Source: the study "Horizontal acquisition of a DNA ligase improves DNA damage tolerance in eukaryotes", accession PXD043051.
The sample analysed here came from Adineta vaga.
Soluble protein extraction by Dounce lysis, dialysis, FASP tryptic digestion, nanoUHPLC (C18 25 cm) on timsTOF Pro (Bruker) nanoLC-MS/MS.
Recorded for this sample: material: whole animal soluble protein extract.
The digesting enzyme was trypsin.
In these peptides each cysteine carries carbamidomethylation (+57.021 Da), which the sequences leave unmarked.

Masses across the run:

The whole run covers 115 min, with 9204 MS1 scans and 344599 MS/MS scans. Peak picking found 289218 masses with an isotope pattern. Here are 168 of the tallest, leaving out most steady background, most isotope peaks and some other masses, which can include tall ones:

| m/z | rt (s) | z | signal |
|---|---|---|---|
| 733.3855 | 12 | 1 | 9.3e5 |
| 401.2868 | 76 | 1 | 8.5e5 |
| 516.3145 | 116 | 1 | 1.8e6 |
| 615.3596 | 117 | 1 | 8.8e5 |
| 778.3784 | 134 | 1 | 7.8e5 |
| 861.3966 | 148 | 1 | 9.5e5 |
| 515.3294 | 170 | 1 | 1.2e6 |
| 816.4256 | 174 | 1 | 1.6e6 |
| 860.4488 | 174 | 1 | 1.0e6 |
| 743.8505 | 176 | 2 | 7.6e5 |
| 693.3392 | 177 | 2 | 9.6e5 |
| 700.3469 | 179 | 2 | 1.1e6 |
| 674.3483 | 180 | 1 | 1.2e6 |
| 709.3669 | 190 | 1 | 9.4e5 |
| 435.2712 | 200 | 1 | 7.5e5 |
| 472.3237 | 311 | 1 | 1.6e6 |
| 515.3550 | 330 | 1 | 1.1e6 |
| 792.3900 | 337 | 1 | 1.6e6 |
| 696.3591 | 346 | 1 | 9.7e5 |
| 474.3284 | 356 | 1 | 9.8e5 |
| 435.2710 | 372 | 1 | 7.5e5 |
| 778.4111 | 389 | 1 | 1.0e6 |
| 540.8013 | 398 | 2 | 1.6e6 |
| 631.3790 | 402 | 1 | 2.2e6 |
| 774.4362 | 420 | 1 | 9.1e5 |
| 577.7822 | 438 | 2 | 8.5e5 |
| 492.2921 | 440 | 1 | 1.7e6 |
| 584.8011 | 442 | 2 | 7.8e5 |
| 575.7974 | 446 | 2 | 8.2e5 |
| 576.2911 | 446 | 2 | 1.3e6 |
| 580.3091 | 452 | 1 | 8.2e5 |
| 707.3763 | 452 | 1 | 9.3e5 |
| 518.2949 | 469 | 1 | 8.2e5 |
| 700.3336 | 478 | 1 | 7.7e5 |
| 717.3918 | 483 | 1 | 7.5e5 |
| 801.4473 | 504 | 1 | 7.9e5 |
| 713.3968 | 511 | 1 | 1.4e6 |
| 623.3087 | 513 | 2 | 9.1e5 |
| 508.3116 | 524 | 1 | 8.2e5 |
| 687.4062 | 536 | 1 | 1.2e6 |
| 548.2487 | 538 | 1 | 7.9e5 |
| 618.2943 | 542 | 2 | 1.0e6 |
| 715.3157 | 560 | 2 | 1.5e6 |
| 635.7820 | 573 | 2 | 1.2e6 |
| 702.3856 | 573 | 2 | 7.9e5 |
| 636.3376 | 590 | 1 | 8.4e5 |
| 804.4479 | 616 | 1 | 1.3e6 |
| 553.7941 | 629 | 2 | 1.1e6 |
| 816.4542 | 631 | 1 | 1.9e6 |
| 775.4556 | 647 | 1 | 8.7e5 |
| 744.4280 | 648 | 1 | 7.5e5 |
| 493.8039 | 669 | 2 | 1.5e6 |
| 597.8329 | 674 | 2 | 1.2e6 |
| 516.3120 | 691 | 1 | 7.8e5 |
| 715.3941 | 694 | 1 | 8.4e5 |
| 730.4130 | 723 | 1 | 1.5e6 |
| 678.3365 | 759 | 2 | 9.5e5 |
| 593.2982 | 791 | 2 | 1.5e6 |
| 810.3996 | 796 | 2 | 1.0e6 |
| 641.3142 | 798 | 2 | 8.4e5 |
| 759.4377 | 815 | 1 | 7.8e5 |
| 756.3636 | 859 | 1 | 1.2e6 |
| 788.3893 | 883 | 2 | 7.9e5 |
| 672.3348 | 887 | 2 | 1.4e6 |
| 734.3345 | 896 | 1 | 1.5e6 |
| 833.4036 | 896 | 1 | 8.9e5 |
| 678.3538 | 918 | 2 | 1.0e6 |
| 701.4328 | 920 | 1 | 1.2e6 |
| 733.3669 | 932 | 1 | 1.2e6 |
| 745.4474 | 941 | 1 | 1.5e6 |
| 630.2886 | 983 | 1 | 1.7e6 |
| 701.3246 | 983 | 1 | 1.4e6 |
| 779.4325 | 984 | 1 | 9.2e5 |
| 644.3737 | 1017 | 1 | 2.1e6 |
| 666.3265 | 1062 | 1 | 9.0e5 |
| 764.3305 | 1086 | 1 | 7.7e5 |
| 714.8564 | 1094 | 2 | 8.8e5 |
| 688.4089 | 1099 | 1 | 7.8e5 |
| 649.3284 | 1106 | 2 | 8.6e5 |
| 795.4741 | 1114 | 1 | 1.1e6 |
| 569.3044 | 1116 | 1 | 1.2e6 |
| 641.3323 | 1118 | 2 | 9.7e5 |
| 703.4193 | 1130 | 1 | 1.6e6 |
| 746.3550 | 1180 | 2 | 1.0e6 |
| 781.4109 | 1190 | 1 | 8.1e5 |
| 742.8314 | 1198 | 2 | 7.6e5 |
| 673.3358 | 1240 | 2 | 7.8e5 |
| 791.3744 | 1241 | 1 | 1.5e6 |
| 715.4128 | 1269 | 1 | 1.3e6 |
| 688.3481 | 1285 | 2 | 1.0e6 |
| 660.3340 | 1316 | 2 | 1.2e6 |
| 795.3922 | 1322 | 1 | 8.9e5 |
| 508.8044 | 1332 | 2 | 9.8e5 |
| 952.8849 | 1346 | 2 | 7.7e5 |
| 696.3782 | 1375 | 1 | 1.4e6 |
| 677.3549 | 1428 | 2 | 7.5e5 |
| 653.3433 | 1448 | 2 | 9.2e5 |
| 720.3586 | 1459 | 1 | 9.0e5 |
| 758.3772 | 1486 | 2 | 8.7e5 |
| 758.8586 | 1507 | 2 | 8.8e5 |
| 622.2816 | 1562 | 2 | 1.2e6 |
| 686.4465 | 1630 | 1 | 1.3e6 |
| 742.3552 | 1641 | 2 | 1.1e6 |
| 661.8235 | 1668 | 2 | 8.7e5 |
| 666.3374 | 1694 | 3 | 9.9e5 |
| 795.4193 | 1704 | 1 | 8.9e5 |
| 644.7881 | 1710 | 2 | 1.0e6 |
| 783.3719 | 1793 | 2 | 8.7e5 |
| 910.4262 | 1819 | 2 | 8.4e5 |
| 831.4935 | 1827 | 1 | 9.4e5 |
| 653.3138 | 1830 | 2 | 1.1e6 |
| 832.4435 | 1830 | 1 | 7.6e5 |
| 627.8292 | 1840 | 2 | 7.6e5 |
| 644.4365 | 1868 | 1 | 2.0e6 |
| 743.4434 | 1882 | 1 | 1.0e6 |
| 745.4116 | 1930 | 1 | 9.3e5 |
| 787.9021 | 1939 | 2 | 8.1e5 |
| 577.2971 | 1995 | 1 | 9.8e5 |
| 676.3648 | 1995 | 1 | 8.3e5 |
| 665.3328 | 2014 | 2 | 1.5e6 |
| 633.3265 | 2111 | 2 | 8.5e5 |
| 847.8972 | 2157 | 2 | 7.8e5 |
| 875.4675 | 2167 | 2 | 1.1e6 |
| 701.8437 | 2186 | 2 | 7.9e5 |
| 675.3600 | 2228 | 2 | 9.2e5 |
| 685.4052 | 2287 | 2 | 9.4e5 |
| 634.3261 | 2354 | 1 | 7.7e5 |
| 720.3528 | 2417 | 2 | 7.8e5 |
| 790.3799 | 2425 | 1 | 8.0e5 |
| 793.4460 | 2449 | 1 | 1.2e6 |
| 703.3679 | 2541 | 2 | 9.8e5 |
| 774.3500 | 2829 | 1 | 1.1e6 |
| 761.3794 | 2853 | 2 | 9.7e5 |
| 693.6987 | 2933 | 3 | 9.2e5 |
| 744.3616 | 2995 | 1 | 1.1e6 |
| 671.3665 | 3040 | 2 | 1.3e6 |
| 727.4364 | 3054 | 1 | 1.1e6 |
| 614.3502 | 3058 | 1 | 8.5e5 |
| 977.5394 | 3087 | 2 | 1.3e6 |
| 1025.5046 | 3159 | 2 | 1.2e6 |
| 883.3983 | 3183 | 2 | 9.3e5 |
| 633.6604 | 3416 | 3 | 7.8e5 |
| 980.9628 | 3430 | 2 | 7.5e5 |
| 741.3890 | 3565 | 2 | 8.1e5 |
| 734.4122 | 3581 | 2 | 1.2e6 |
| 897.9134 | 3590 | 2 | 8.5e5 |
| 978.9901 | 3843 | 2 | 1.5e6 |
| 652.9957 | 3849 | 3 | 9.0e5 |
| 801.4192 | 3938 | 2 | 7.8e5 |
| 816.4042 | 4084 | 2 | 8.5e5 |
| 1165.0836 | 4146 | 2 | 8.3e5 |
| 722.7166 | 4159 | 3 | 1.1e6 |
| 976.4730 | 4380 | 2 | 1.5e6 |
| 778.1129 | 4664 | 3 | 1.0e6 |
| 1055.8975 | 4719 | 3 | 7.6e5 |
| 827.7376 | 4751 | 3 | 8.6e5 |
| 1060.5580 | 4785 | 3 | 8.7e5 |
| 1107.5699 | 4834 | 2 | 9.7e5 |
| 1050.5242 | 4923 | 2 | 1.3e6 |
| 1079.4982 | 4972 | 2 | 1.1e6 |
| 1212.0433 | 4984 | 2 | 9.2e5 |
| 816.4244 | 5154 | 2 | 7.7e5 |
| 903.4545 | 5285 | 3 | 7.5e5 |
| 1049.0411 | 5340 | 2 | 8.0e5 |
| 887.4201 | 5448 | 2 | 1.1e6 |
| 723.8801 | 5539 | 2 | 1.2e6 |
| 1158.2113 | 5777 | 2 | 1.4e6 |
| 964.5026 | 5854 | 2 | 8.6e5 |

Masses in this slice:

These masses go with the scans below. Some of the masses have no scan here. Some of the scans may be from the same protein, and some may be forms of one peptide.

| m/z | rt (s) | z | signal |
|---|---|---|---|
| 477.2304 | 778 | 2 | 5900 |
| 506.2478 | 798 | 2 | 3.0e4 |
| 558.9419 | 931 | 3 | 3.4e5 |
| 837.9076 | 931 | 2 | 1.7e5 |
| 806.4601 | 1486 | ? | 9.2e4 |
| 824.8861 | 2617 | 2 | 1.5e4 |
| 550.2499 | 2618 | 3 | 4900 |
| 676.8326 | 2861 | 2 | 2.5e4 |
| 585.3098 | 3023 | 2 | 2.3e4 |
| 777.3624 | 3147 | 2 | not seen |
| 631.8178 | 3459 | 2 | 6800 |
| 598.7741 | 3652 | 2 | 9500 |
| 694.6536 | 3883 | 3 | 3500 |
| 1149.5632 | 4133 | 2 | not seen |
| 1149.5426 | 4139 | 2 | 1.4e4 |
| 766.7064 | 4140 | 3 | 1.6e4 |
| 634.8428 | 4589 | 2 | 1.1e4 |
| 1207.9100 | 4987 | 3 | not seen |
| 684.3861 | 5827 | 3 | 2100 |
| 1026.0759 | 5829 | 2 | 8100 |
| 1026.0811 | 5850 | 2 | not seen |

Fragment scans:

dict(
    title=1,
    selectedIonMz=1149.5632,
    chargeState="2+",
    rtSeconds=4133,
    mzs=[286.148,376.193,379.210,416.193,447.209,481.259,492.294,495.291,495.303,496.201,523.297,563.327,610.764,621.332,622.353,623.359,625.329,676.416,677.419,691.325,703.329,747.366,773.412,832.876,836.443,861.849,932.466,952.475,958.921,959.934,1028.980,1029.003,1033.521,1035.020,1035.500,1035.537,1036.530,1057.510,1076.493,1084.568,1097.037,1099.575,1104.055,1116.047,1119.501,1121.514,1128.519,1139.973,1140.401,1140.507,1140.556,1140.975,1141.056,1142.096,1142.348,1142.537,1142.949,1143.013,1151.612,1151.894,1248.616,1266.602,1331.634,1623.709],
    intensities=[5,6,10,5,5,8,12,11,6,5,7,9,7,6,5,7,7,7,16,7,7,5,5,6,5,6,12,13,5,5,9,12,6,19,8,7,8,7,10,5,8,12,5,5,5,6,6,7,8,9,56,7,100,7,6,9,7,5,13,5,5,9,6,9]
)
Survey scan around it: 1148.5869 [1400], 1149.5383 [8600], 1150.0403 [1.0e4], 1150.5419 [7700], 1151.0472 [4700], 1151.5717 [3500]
Top hit: QIHLALCDSIDTPTAME(+14.02)NVR (confidence 15%) or QIHLALCD(+14.02)SIDTPTAMENVR (confidence 15%)
The site of the modification is ambiguous.
From: Cysteine--tRNA ligase, cytoplasmic (XAT740_LOCUS21870, A0A814U009, Adineta ricciae), if the peptide is right
Identified fragments, assuming the first:
379.210 → b3
492.294 → b4
563.327 → b5
676.416 → b6
836.443 → b7
1029.003 → y18^2+
1140.556 → prec-18^2+
1141.056 → prec-17^2+
1248.616 → b11-18
1266.602 → b11

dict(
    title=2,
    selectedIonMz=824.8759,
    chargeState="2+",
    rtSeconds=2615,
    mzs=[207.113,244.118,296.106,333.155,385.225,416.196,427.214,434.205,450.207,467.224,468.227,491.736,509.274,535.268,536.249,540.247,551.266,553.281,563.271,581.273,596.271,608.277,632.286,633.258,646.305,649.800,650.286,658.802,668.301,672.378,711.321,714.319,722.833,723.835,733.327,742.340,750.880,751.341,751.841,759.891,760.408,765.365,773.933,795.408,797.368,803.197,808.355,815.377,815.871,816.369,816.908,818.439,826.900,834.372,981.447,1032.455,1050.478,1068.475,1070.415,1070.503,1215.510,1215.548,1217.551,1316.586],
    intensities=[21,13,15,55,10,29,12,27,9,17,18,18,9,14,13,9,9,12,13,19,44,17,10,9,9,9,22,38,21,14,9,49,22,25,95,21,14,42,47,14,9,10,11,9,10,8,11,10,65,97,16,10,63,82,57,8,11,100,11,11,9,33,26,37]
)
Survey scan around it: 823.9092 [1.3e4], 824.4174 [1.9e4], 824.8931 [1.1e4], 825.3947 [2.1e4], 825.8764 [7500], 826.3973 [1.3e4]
Top hit: FGQTFSFTHEYER (confidence 99%)
From: lipoate--protein ligase (EDS130_LOCUS11650, A0A813PHN9, Adineta ricciae)
Identified fragments:
333.155 → b3
416.196 → b4-18
434.205 → b4
467.224 → y3
553.281 → a5
563.271 → b5-18
581.273 → b5
596.271 → y4
608.277 → y9^2+
649.800 → y10-18^2+
650.286 → b6-18
658.802 → y10^2+
668.301 → b6
714.319 → y11-17^2+
722.833 → y11^2+
733.327 → y5
742.340 → y12-18^2+
751.341 → y12^2+
751.841 → y12^2+ iso1
797.368 → b7-18
815.377 → b7
815.871 → prec-18^2+
816.369 → prec-17^2+
834.372 → y6
981.447 → y7
1050.478 → y8-18
1068.475 → y8
1215.548 → y9
1316.586 → y10

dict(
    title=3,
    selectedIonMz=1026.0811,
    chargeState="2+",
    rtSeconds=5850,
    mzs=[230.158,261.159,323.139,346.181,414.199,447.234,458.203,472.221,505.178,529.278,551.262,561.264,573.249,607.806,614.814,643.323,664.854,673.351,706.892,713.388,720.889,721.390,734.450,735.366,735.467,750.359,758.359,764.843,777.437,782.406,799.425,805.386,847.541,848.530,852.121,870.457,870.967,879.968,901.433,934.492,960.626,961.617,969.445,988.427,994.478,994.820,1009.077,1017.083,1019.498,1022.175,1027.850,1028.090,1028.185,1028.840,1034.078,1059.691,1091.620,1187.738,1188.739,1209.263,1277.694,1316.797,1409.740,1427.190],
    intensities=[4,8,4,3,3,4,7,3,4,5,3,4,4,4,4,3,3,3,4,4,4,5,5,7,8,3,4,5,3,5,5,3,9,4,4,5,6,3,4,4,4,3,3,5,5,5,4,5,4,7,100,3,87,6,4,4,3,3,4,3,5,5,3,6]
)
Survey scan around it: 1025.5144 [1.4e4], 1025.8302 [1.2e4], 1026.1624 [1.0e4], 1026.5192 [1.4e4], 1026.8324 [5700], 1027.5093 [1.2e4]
Top hit: VFSSASGVEQVLLGLYIIR (confidence 90%)
From: U6 snRNA-associated Sm-like protein LSm8 (LSM8, A0A813RZY7, Adineta ricciae)
Identified fragments:
561.264 → b6-18
734.450 → y6
735.366 → b8
847.541 → y7
960.626 → y8
1017.083 → prec-18^2+
1059.691 → y9
1187.738 → y10
1188.739 → y10 iso1
1316.797 → y11

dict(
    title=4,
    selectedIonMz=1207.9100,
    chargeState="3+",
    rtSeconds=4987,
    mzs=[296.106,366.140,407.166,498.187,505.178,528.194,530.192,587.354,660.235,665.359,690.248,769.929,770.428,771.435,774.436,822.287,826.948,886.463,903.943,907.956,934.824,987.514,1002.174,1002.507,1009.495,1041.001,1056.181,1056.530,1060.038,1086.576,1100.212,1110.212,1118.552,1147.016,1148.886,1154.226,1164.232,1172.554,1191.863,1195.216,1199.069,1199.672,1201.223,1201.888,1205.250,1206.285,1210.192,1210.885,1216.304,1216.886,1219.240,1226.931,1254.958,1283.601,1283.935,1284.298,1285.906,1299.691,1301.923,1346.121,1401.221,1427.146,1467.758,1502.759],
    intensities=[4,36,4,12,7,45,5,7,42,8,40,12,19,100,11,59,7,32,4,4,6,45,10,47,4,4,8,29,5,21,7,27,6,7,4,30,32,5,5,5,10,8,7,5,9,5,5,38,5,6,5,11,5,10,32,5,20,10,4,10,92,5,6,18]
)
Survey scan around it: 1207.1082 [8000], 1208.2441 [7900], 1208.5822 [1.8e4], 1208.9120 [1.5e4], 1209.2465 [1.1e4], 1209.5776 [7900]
Top hit: no reliable match

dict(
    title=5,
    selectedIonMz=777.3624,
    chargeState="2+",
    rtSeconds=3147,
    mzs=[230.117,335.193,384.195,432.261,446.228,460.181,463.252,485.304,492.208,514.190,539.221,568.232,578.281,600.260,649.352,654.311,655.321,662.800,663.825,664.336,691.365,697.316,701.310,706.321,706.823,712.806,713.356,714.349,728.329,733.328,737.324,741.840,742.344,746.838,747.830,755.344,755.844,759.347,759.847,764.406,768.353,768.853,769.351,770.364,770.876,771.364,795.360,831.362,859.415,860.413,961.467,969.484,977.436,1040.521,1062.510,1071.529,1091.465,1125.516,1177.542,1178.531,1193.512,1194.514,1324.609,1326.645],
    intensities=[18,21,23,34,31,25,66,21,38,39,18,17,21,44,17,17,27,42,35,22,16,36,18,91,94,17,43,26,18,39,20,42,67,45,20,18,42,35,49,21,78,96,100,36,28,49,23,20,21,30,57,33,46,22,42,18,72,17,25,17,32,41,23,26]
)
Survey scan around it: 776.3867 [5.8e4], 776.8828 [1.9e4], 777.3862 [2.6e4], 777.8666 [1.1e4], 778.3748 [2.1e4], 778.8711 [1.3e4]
Top hit: no confident match

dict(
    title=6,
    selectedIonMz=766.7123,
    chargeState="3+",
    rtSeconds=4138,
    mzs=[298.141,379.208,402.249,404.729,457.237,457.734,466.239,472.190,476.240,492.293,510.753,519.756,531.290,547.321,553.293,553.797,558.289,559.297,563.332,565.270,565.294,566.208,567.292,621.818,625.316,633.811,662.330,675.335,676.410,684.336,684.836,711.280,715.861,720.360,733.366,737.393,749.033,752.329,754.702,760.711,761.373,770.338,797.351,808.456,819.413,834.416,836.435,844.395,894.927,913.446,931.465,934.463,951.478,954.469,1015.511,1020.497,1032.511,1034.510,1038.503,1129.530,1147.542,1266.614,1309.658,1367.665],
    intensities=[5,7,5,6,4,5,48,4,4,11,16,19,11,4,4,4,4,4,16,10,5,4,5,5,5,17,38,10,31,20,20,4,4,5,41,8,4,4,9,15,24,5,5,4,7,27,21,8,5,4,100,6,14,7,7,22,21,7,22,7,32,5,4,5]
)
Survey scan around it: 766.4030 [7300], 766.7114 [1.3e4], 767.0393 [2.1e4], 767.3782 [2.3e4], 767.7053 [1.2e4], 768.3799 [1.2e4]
Top hit: QIHLALCDSIDTPTAME(+14.02)NVR (confidence 45%) or QIHLALCDSIDTPTAMENVR(+14.02) (confidence 45%)
The site of the modification is ambiguous.
From: Cysteine--tRNA ligase, cytoplasmic (XAT740_LOCUS21870, A0A814U009, Adineta ricciae)
Identified fragments, assuming the first:
379.208 → b3
457.237 → y8-18^2+
466.239 → y8^2+
476.240 → b8^2+
492.293 → b4
510.753 → b9-18^2+
519.756 → b9^2+
531.290 → y4
563.332 → b5
565.270 → y10-18^2+
567.292 → b10-18^2+
621.818 → y11-18^2+
633.811 → b11^2+
662.330 → y5
675.335 → b12-18^2+
676.410 → b6
684.336 → b12^2+
684.836 → b12^2+ iso1
733.366 → y6
760.711 → prec-18^3+
819.413 → b7-17
834.416 → y7
894.927 → y16-18^2+
931.465 → y8
951.478 → b8
1020.497 → b9-18
1032.511 → y9
1038.503 → b9
1129.530 → y10-18
1147.542 → y10
1266.614 → b11
1367.665 → b12

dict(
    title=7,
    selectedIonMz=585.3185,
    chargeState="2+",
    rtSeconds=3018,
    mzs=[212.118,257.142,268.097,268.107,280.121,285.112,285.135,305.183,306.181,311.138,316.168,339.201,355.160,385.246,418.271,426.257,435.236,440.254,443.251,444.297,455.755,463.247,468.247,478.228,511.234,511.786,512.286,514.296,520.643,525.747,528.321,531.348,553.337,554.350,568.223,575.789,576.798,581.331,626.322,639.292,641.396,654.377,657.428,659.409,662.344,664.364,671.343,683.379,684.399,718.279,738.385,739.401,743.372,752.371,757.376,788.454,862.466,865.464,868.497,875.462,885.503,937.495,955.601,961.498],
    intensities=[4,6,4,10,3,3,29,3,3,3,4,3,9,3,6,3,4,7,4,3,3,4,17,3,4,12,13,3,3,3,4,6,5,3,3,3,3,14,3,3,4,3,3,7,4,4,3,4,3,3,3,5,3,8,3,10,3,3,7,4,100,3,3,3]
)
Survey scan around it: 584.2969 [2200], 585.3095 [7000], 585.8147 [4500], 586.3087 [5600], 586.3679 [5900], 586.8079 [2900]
Top hit: unknown

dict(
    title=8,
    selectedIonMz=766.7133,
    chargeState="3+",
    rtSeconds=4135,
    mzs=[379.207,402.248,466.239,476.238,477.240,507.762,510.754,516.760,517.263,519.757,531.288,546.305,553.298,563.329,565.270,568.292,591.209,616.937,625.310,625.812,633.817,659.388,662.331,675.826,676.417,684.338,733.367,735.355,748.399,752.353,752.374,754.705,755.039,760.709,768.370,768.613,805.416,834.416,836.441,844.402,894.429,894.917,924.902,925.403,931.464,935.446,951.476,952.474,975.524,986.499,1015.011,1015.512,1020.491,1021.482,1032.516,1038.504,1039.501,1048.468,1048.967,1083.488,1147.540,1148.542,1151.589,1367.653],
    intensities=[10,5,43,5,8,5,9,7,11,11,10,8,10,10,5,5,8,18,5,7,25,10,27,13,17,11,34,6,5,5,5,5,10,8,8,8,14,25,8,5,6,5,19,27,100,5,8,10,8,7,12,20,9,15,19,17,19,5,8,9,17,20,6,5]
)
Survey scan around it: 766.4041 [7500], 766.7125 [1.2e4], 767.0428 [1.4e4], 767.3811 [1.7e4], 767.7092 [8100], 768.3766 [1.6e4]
Top hit: QIHLALCDSIDTPTAME(+14.02)NVR (confidence 50%) or QIHLALCDSIDTPTAMENVR(+14.02) (confidence 40%)
The site of the modification is ambiguous.
From: Cysteine--tRNA ligase, cytoplasmic (XAT740_LOCUS21870, A0A814U009, Adineta ricciae)
Identified fragments, assuming the first:
379.207 → b3
466.239 → y8^2+
476.238 → b8^2+
507.762 → y9-18^2+
510.754 → b9-18^2+
516.760 → y9^2+
519.757 → b9^2+
531.288 → y4
546.305 → b5-17
563.329 → b5
565.270 → y10-18^2+
625.310 → b11-17^2+
625.812 → b11-17^2+ iso1
633.817 → b11^2+
659.388 → b6-17
662.331 → y5
675.826 → b12-17^2+
676.417 → b6
684.338 → b12^2+
733.367 → y6
760.709 → prec-18^3+
834.416 → y7
836.441 → b7
894.917 → y16-18^2+
931.464 → y8
951.476 → b8
1020.491 → b9-18
1021.482 → b9-17
1032.516 → y9
1038.504 → b9
1039.501 → b9 iso1
1147.540 → y10
1148.542 → y10 iso1
1151.589 → b10
1367.653 → b12

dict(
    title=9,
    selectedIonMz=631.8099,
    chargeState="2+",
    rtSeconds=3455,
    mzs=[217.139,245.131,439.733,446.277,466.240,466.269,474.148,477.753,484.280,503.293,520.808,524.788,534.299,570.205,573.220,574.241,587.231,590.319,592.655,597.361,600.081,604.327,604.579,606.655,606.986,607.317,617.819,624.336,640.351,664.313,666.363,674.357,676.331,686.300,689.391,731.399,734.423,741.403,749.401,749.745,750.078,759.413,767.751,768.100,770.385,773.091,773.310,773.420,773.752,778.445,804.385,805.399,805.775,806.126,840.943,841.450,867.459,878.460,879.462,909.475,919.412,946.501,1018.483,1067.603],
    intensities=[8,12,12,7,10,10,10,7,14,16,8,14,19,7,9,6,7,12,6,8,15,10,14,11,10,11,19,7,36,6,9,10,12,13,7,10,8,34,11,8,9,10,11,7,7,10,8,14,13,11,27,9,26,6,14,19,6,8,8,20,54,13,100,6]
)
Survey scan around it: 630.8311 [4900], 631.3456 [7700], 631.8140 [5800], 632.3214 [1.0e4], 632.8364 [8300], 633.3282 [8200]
Top hit: MIVDQDEVWK (confidence 90%)
From: F-box domain-containing protein (BJG266_LOCUS43019, A0A816E0A5, Adineta steineri)
Identified fragments:
217.139 → a2
245.131 → b2
676.331 → y5
804.385 → y6
919.412 → y7
1018.483 → y8

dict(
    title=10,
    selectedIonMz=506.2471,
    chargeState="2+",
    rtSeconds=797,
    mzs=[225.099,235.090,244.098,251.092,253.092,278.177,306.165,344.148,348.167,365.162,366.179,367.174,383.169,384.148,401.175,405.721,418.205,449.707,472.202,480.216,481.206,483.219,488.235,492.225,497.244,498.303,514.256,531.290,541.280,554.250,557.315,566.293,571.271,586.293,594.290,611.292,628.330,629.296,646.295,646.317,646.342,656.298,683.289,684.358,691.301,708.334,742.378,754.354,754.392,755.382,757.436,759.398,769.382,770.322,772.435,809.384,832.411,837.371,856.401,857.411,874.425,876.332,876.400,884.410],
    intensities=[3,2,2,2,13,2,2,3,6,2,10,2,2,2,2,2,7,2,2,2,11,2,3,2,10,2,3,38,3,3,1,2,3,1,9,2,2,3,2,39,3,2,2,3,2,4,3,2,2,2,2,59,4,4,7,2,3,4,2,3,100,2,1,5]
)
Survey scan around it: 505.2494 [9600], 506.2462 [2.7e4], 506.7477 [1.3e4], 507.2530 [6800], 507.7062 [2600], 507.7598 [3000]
Top hit: HDVELNER (confidence 99%)
From: Cysteine--tRNA ligase, cytoplasmic (XAT740_LOCUS21870, A0A814U009, Adineta ricciae)
Identified fragments:
225.099 → a2
253.092 → b2
344.148 → internal DVE
401.175 → y3-17
418.205 → y3
481.206 → b4
497.244 → prec-18^2+
514.256 → y4-17
531.290 → y4
566.293 → a5
594.290 → b5
691.301 → b6-17
708.334 → b6
742.378 → y6-17
759.398 → y6
809.384 → a7
837.371 → b7
857.411 → y7-17
874.425 → y7

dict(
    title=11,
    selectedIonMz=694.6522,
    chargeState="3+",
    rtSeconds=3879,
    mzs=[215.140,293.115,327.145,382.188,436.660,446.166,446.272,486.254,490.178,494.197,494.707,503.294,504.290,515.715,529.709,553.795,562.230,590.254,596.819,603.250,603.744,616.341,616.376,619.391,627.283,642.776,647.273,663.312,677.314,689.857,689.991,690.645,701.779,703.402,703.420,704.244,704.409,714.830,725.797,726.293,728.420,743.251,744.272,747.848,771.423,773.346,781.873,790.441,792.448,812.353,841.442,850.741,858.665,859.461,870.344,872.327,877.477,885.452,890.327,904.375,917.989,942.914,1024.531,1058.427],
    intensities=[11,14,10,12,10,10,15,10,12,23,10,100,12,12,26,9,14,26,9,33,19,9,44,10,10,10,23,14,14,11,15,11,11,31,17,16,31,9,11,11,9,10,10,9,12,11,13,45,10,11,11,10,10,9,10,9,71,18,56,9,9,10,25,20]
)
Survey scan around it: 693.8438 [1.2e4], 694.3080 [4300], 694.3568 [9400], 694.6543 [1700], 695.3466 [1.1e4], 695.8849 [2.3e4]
Top hit: FDSHCGWPAFSSSIGTAVR (confidence 99%)
From: Peptide-methionine (R)-S-oxide reductase (IZO911_LOCUS37313, A0A815HZA6, Adineta steineri)
Identified fragments:
436.660 → b7-18^2+
446.272 → y4
494.197 → b8^2+
503.294 → y5
529.709 → b9^2+
596.819 → y12^2+
603.250 → b10^2+
616.376 → y6
689.857 → y13^2+
703.402 → y7
704.244 → b6
790.441 → y8
859.461 → y9-18
872.327 → b7-18
877.477 → y9
890.327 → b7
1024.531 → y10
1058.427 → b9

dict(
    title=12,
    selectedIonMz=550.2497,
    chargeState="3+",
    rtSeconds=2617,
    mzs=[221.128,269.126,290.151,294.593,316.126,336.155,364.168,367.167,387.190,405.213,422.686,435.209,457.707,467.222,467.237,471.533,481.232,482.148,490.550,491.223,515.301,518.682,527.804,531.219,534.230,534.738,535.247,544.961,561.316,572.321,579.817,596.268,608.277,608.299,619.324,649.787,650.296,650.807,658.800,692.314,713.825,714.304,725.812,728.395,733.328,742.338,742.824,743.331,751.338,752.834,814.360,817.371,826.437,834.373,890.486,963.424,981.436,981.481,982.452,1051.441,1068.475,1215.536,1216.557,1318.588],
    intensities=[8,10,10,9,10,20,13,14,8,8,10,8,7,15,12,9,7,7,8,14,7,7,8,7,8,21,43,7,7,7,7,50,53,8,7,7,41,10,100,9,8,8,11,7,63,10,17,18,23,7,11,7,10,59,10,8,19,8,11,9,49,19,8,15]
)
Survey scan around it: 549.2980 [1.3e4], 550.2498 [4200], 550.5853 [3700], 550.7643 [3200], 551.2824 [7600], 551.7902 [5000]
The same neutral mass as scan 2, in a different charge state and at about the same time. The peaks in common include that scan's y5, y6, y7, y8, y9, y9^2+, y10^2+ and y12^2+.
Top hit: FGQTFSFTHEYER (confidence 99%)
From: lipoate--protein ligase (EDS130_LOCUS11650, A0A813PHN9, Adineta ricciae)
Identified fragments:
316.126 → b3-17
336.155 → internal TFS
367.167 → y5^2+
467.222 → y3
491.223 → y7^2+
531.219 → internal THEY
534.738 → y8^2+
596.268 → y4
608.277 → y9^2+
649.787 → y10-18^2+
650.296 → b6-18
658.800 → y10^2+
713.825 → y11-18^2+
714.304 → y11-17^2+
733.328 → y5
742.338 → y12-18^2+
742.824 → y12-17^2+
743.331 → y12-17^2+ iso1
751.338 → y12^2+
834.373 → y6
963.424 → y7-18
981.436 → y7
1051.441 → y8-17
1068.475 → y8
1215.536 → y9

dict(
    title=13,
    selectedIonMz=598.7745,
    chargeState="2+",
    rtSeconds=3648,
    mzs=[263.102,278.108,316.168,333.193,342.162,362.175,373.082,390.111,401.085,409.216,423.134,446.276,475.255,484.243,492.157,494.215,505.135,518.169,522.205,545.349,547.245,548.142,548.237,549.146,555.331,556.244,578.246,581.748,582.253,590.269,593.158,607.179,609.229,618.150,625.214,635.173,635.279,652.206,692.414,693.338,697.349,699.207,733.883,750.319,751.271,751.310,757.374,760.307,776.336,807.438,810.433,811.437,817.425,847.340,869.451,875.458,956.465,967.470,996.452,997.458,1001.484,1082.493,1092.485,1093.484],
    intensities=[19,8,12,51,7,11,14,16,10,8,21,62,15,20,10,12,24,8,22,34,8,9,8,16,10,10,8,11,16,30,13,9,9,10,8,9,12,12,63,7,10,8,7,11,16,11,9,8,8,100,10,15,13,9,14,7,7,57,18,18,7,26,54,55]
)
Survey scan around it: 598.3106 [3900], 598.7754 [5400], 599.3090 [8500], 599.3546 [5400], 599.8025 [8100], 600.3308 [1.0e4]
Top hit: NDCDFVLWK (confidence 99%)
From: Cysteine--tRNA ligase, cytoplasmic (XAT740_LOCUS21870, A0A814U009, Adineta ricciae)
Identified fragments:
263.102 → internal DF
316.168 → y2-17
333.193 → y2
373.082 → b3-17
390.111 → b3
423.134 → internal CDF
446.276 → y3
475.255 → internal DFVL
484.243 → y7^2+
505.135 → b4
522.205 → internal CDFV
545.349 → y4
590.269 → prec-17^2+
635.173 → b5-17
652.206 → b5
692.414 → y5
751.271 → b6
807.438 → y6
847.340 → b7-17
967.470 → y7
1082.493 → y8

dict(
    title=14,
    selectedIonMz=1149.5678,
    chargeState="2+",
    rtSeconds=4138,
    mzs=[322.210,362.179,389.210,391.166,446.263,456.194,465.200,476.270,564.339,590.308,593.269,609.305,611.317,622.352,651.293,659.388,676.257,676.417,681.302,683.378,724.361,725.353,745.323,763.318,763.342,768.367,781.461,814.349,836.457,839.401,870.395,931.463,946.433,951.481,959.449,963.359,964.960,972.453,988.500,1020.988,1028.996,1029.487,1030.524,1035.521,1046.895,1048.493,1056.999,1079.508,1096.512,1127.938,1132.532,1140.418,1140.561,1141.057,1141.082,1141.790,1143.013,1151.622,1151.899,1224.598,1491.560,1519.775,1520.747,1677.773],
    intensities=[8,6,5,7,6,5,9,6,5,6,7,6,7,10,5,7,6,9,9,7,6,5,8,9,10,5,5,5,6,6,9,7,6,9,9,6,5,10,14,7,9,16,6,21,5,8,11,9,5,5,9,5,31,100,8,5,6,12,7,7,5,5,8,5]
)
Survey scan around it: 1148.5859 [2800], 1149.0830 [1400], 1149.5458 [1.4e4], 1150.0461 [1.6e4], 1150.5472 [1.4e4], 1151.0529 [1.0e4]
Top hit: QIHLALCDSIDTPTAME(+14.02)NVR (confidence 30%) or QIHLALCDSID(+14.02)TPTAMENVR (confidence 5%)
The site of the modification is ambiguous.
From: Cysteine--tRNA ligase, cytoplasmic (XAT740_LOCUS21870, A0A814U009, Adineta ricciae), if the peptide is right
Identified fragments, assuming the first:
362.179 → b3-17
659.388 → b6-17
676.417 → b6
724.361 → b13-17^2+
836.457 → b7
931.463 → y8
951.481 → b8
1028.996 → y18^2+
1140.561 → prec-18^2+
1141.057 → prec-17^2+

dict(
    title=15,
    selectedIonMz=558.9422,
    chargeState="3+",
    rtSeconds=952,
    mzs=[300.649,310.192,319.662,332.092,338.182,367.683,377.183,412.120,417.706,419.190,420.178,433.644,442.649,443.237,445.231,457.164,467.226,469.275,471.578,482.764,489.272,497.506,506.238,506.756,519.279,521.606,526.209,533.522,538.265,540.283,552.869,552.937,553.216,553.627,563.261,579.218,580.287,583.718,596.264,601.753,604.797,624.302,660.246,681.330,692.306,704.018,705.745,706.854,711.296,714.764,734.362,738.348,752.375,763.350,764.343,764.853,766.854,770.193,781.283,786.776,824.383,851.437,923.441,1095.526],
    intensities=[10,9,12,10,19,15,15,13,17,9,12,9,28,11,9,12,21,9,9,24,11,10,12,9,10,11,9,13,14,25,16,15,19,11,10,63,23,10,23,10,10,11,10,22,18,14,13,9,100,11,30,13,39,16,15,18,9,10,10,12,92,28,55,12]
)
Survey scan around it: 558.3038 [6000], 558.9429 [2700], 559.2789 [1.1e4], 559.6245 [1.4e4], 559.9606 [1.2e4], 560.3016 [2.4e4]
Top hit: (-18.01)-ELNQQQKLDEEYR (confidence 65%)
From: Eukaryotic translation initiation factor 3 subunit A (EDS130_LOCUS21154, A0A814QPQ2, Adineta ricciae), if the peptide is right
Identified fragments:
338.182 → y2
417.706 → b7-17^2+
467.226 → b4
482.764 → b8^2+
540.283 → b9^2+
552.937 → prec-18^3+
596.264 → y4
604.797 → b10^2+
711.296 → y5
824.383 → y6
851.437 → b7

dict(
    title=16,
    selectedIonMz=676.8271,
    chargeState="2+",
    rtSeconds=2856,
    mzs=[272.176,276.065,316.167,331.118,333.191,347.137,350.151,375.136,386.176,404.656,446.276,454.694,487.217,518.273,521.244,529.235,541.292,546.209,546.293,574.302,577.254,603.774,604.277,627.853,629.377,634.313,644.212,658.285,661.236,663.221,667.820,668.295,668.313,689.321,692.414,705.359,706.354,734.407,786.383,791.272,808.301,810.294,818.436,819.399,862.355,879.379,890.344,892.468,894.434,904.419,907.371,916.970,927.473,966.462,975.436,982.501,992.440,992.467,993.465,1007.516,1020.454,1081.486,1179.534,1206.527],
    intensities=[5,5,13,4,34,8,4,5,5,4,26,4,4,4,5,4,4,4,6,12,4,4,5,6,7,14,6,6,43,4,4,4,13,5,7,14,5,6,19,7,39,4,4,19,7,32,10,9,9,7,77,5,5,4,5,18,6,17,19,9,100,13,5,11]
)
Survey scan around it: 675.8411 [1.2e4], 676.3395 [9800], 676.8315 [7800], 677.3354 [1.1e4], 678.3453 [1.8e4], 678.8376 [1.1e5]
Compared with scan 13, this peptide measures about 156.11 Da heavier. Recurring here: that scan's y2, y3 and y5. Moved by the same mass: that scan's b3 to 546.209 (b4 here), b4 to 661.236 (b5 here), b5 to 808.301 (b6 here), b6 to 907.371 (b7 here).
Top hit: RNDCDFVLWK (confidence 99%)
From: Cysteine--tRNA ligase, cytoplasmic (XAT740_LOCUS21870, A0A814U009, Adineta ricciae)
Identified fragments:
276.065 → internal DC
316.167 → y2-17
331.118 → b5^2+
333.191 → y2
386.176 → b3
404.656 → b6^2+
446.276 → y3
546.209 → b4
603.774 → b9^2+
604.277 → b9^2+ iso1
644.212 → b5-17
661.236 → b5
667.820 → prec-18^2+
668.313 → prec-17^2+
692.414 → y5
791.272 → b6-17
808.301 → b6
879.379 → a7
890.344 → b7-17
907.371 → b7
1020.454 → b8
1206.527 → b9

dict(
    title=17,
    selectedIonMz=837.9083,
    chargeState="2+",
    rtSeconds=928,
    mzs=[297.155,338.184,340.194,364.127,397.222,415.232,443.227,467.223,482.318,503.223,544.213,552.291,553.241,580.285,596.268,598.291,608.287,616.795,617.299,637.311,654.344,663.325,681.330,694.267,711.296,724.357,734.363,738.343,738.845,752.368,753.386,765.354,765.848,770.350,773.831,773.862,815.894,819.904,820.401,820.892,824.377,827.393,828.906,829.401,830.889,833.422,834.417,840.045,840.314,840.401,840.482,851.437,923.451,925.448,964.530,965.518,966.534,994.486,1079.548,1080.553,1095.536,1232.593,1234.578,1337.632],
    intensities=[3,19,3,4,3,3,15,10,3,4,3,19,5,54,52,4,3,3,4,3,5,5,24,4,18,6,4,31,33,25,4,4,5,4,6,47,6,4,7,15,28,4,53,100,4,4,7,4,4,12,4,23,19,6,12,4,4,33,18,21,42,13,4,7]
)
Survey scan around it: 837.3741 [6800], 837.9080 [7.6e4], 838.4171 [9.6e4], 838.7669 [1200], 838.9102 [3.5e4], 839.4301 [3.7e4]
Top hit: (-18.01)-ELNQQQKLDEEYR (confidence 30%)
From: Eukaryotic translation initiation factor 3 subunit A (EDS130_LOCUS21154, A0A814QPQ2, Adineta ricciae), if the peptide is right
Identified fragments:
338.184 → y2
467.223 → b4
596.268 → y4
694.267 → y5-17
711.296 → y5
824.377 → y6
828.906 → prec-18^2+
829.401 → prec-17^2+
833.422 → b7-18
834.417 → b7-17
851.437 → b7
964.530 → b8
1079.548 → b9
1080.553 → b9 iso1
1337.632 → b11

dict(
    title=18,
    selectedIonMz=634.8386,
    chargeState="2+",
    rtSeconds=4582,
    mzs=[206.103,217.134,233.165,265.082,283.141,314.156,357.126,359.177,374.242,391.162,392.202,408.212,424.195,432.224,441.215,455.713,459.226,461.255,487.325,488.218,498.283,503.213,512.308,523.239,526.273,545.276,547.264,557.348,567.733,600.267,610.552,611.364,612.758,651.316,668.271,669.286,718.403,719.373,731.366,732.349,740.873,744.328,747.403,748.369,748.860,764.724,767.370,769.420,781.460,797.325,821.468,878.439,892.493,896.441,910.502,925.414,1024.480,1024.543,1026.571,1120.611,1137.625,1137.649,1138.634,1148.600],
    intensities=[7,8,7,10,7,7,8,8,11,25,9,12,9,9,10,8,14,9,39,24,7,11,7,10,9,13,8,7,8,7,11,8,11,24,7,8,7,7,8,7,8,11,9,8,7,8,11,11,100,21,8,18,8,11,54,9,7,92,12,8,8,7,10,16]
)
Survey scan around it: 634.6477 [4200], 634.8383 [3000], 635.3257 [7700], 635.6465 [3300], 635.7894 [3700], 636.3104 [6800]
Top hit: MLNEFFLNIK (confidence 99%)
From: Cysteine--tRNA ligase, cytoplasmic (XAT740_LOCUS21870, A0A814U009, Adineta ricciae)
Identified fragments:
217.134 → a2
359.177 → b3
374.242 → y3
391.162 → internal NEF
487.325 → y4
488.218 → b4
781.460 → y6
892.493 → y7-18
910.502 → y7
1024.543 → y8
1120.611 → y9-17
1137.625 → y9
1138.634 → y9 iso1

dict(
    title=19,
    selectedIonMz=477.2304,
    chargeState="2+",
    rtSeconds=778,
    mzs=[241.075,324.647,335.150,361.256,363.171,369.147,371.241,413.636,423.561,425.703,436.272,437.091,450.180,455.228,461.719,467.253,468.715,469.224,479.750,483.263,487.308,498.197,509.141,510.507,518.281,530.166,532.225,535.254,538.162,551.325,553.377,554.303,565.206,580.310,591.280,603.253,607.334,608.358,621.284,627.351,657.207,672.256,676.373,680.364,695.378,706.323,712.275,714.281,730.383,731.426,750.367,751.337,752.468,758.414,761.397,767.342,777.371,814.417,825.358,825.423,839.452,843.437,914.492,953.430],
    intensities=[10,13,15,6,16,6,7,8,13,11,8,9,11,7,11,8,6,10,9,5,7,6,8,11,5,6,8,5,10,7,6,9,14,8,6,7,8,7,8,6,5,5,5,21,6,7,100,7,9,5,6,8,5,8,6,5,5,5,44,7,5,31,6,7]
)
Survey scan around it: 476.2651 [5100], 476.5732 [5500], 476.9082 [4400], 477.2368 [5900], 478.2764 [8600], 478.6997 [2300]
Top hit: KLFDDCR (confidence 85%)
From: a variant or close relative of Cysteine--tRNA ligase, cytoplasmic (XAT740_LOCUS21870, A0A814U009, Adineta ricciae)
Identified fragments:
335.150 → y2
361.256 → a3
371.241 → b3-18
450.180 → y3
468.715 → prec-17^2+
538.162 → internal FDDC
565.206 → y4
712.275 → y5
825.358 → y6

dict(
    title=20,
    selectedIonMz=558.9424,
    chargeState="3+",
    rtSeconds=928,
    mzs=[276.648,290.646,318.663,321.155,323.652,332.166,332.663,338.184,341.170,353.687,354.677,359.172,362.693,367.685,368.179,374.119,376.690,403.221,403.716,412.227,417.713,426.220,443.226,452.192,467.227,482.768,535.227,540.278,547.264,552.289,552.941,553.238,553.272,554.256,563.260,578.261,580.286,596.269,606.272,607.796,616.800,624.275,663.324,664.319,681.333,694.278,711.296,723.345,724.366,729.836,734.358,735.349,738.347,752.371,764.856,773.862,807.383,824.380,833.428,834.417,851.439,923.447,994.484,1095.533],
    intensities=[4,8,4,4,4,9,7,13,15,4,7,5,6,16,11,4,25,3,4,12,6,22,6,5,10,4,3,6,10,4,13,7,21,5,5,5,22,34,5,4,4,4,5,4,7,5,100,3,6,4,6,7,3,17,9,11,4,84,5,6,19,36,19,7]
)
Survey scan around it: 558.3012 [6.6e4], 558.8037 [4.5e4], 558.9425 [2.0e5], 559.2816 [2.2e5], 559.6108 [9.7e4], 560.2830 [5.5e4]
Top hit: (-18.01)-ELNQQQKLDEEYR (confidence 30%)
From: Eukaryotic translation initiation factor 3 subunit A (EDS130_LOCUS21154, A0A814QPQ2, Adineta ricciae), if the peptide is right
Identified fragments:
321.155 → b3-18
338.184 → y2
374.119 → internal DEE
417.713 → b7-17^2+
426.220 → b7^2+
467.227 → b4
482.768 → b8^2+
540.278 → b9^2+
552.941 → prec-18^3+
553.272 → prec-17^3+
578.261 → b5-17
596.269 → y4
711.296 → y5
723.345 → b6
824.380 → y6
833.428 → b7-18
834.417 → b7-17
851.439 → b7

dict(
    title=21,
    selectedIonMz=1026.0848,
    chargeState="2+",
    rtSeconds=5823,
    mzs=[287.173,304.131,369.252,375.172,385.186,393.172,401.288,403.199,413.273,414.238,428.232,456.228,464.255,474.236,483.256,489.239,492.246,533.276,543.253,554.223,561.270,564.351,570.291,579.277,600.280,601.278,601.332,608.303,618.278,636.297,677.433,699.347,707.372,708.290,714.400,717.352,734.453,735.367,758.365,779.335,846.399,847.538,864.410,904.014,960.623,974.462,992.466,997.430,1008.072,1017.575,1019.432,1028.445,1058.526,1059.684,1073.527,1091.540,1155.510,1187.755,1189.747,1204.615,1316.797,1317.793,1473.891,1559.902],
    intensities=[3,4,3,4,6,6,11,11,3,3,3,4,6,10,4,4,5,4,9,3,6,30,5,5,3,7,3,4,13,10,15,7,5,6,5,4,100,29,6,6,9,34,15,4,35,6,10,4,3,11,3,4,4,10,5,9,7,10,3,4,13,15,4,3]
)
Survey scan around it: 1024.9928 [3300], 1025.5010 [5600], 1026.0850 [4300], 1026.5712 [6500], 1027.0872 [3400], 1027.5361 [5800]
Same precursor as scan 3 and at about the same time. Recurring here: scan 3's b8, y6, y7, y8, y9, y10 and y11.
Top hit: VFSSASGVEQVLLGLYIIR (confidence 99%)
From: U6 snRNA-associated Sm-like protein LSm8 (LSM8, A0A813RZY7, Adineta ricciae)
Identified fragments:
401.288 → y3
403.199 → b4-18
474.236 → b5-18
492.246 → b5
561.270 → b6-18
564.351 → y4
579.277 → b6
608.303 → a7
636.297 → b7
677.433 → y5
707.372 → a8
717.352 → b8-18
734.453 → y6
735.367 → b8
846.399 → b9-18
847.538 → y7
864.410 → b9
960.623 → y8
974.462 → b10-18
992.466 → b10
1017.575 → prec-17^2+
1059.684 → y9
1073.527 → b11-18
1091.540 → b11
1187.755 → y10
1204.615 → b12
1316.797 → y11
1317.793 → y11 iso1
1559.902 → y14

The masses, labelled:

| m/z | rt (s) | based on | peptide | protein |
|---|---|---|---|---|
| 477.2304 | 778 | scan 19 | KLFDDCR | a variant or close relative of Cysteine--tRNA ligase, cytoplasmic (A0A814U009) |
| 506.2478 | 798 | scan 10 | HDVELNER | Cysteine--tRNA ligase, cytoplasmic (A0A814U009) |
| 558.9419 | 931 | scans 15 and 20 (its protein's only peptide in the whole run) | (-18.01)-ELNQQQKLDEEYR (uncertain) | Eukaryotic translation initiation factor 3 subunit A (A0A814QPQ2), if the peptide is right (rests on one peptide) |
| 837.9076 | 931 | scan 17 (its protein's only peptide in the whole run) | (-18.01)-ELNQQQKLDEEYR (only a guess) | Eukaryotic translation initiation factor 3 subunit A (A0A814QPQ2), if the peptide is right (rests on one peptide) |
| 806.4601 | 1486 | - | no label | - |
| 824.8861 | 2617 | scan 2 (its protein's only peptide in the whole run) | FGQTFSFTHEYER | lipoate--protein ligase (A0A813PHN9) (rests on one peptide) |
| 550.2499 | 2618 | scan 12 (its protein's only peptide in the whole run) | FGQTFSFTHEYER | lipoate--protein ligase (A0A813PHN9) (rests on one peptide) |
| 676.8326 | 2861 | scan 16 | RNDCDFVLWK | Cysteine--tRNA ligase, cytoplasmic (A0A814U009) |
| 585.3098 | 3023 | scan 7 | no label | - |
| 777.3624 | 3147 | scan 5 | no label | - |
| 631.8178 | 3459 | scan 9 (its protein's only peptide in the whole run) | MIVDQDEVWK | F-box domain-containing protein (A0A816E0A5) (rests on one peptide) |
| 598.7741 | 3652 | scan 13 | NDCDFVLWK | Cysteine--tRNA ligase, cytoplasmic (A0A814U009) |
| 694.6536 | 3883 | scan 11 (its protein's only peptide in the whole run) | FDSHCGWPAFSSSIGTAVR | Peptide-methionine (R)-S-oxide reductase (A0A815HZA6) (rests on one peptide) |
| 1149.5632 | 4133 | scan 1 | QIHLALCDSIDTPTAME(+14.02)NVR (only a guess) | Cysteine--tRNA ligase, cytoplasmic (A0A814U009), if the peptide is right |
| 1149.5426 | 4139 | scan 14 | QIHLALCDSIDTPTAME(+14.02)NVR (only a guess) | Cysteine--tRNA ligase, cytoplasmic (A0A814U009), if the peptide is right |
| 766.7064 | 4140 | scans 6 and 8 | QIHLALCDSIDTPTAME(+14.02)NVR (site uncertain) | Cysteine--tRNA ligase, cytoplasmic (A0A814U009) |
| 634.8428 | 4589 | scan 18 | MLNEFFLNIK | Cysteine--tRNA ligase, cytoplasmic (A0A814U009) |
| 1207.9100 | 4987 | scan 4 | no label | - |
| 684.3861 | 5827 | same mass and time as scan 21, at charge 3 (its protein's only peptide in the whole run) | VFSSASGVEQVLLGLYIIR | LSM8 (rests on one peptide) |
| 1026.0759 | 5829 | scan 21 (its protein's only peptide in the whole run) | VFSSASGVEQVLLGLYIIR | LSM8 (rests on one peptide) |
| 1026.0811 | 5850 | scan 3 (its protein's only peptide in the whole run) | VFSSASGVEQVLLGLYIIR | LSM8 (rests on one peptide) |

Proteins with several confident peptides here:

- Scans 6, 8, 10, 13, 16, 18 and 19: 6 peptides of Cysteine--tRNA ligase, cytoplasmic (XAT740_LOCUS21870, A0A814U009, Adineta ricciae) or of its close relatives. Scans 1 and 14 may belong here too.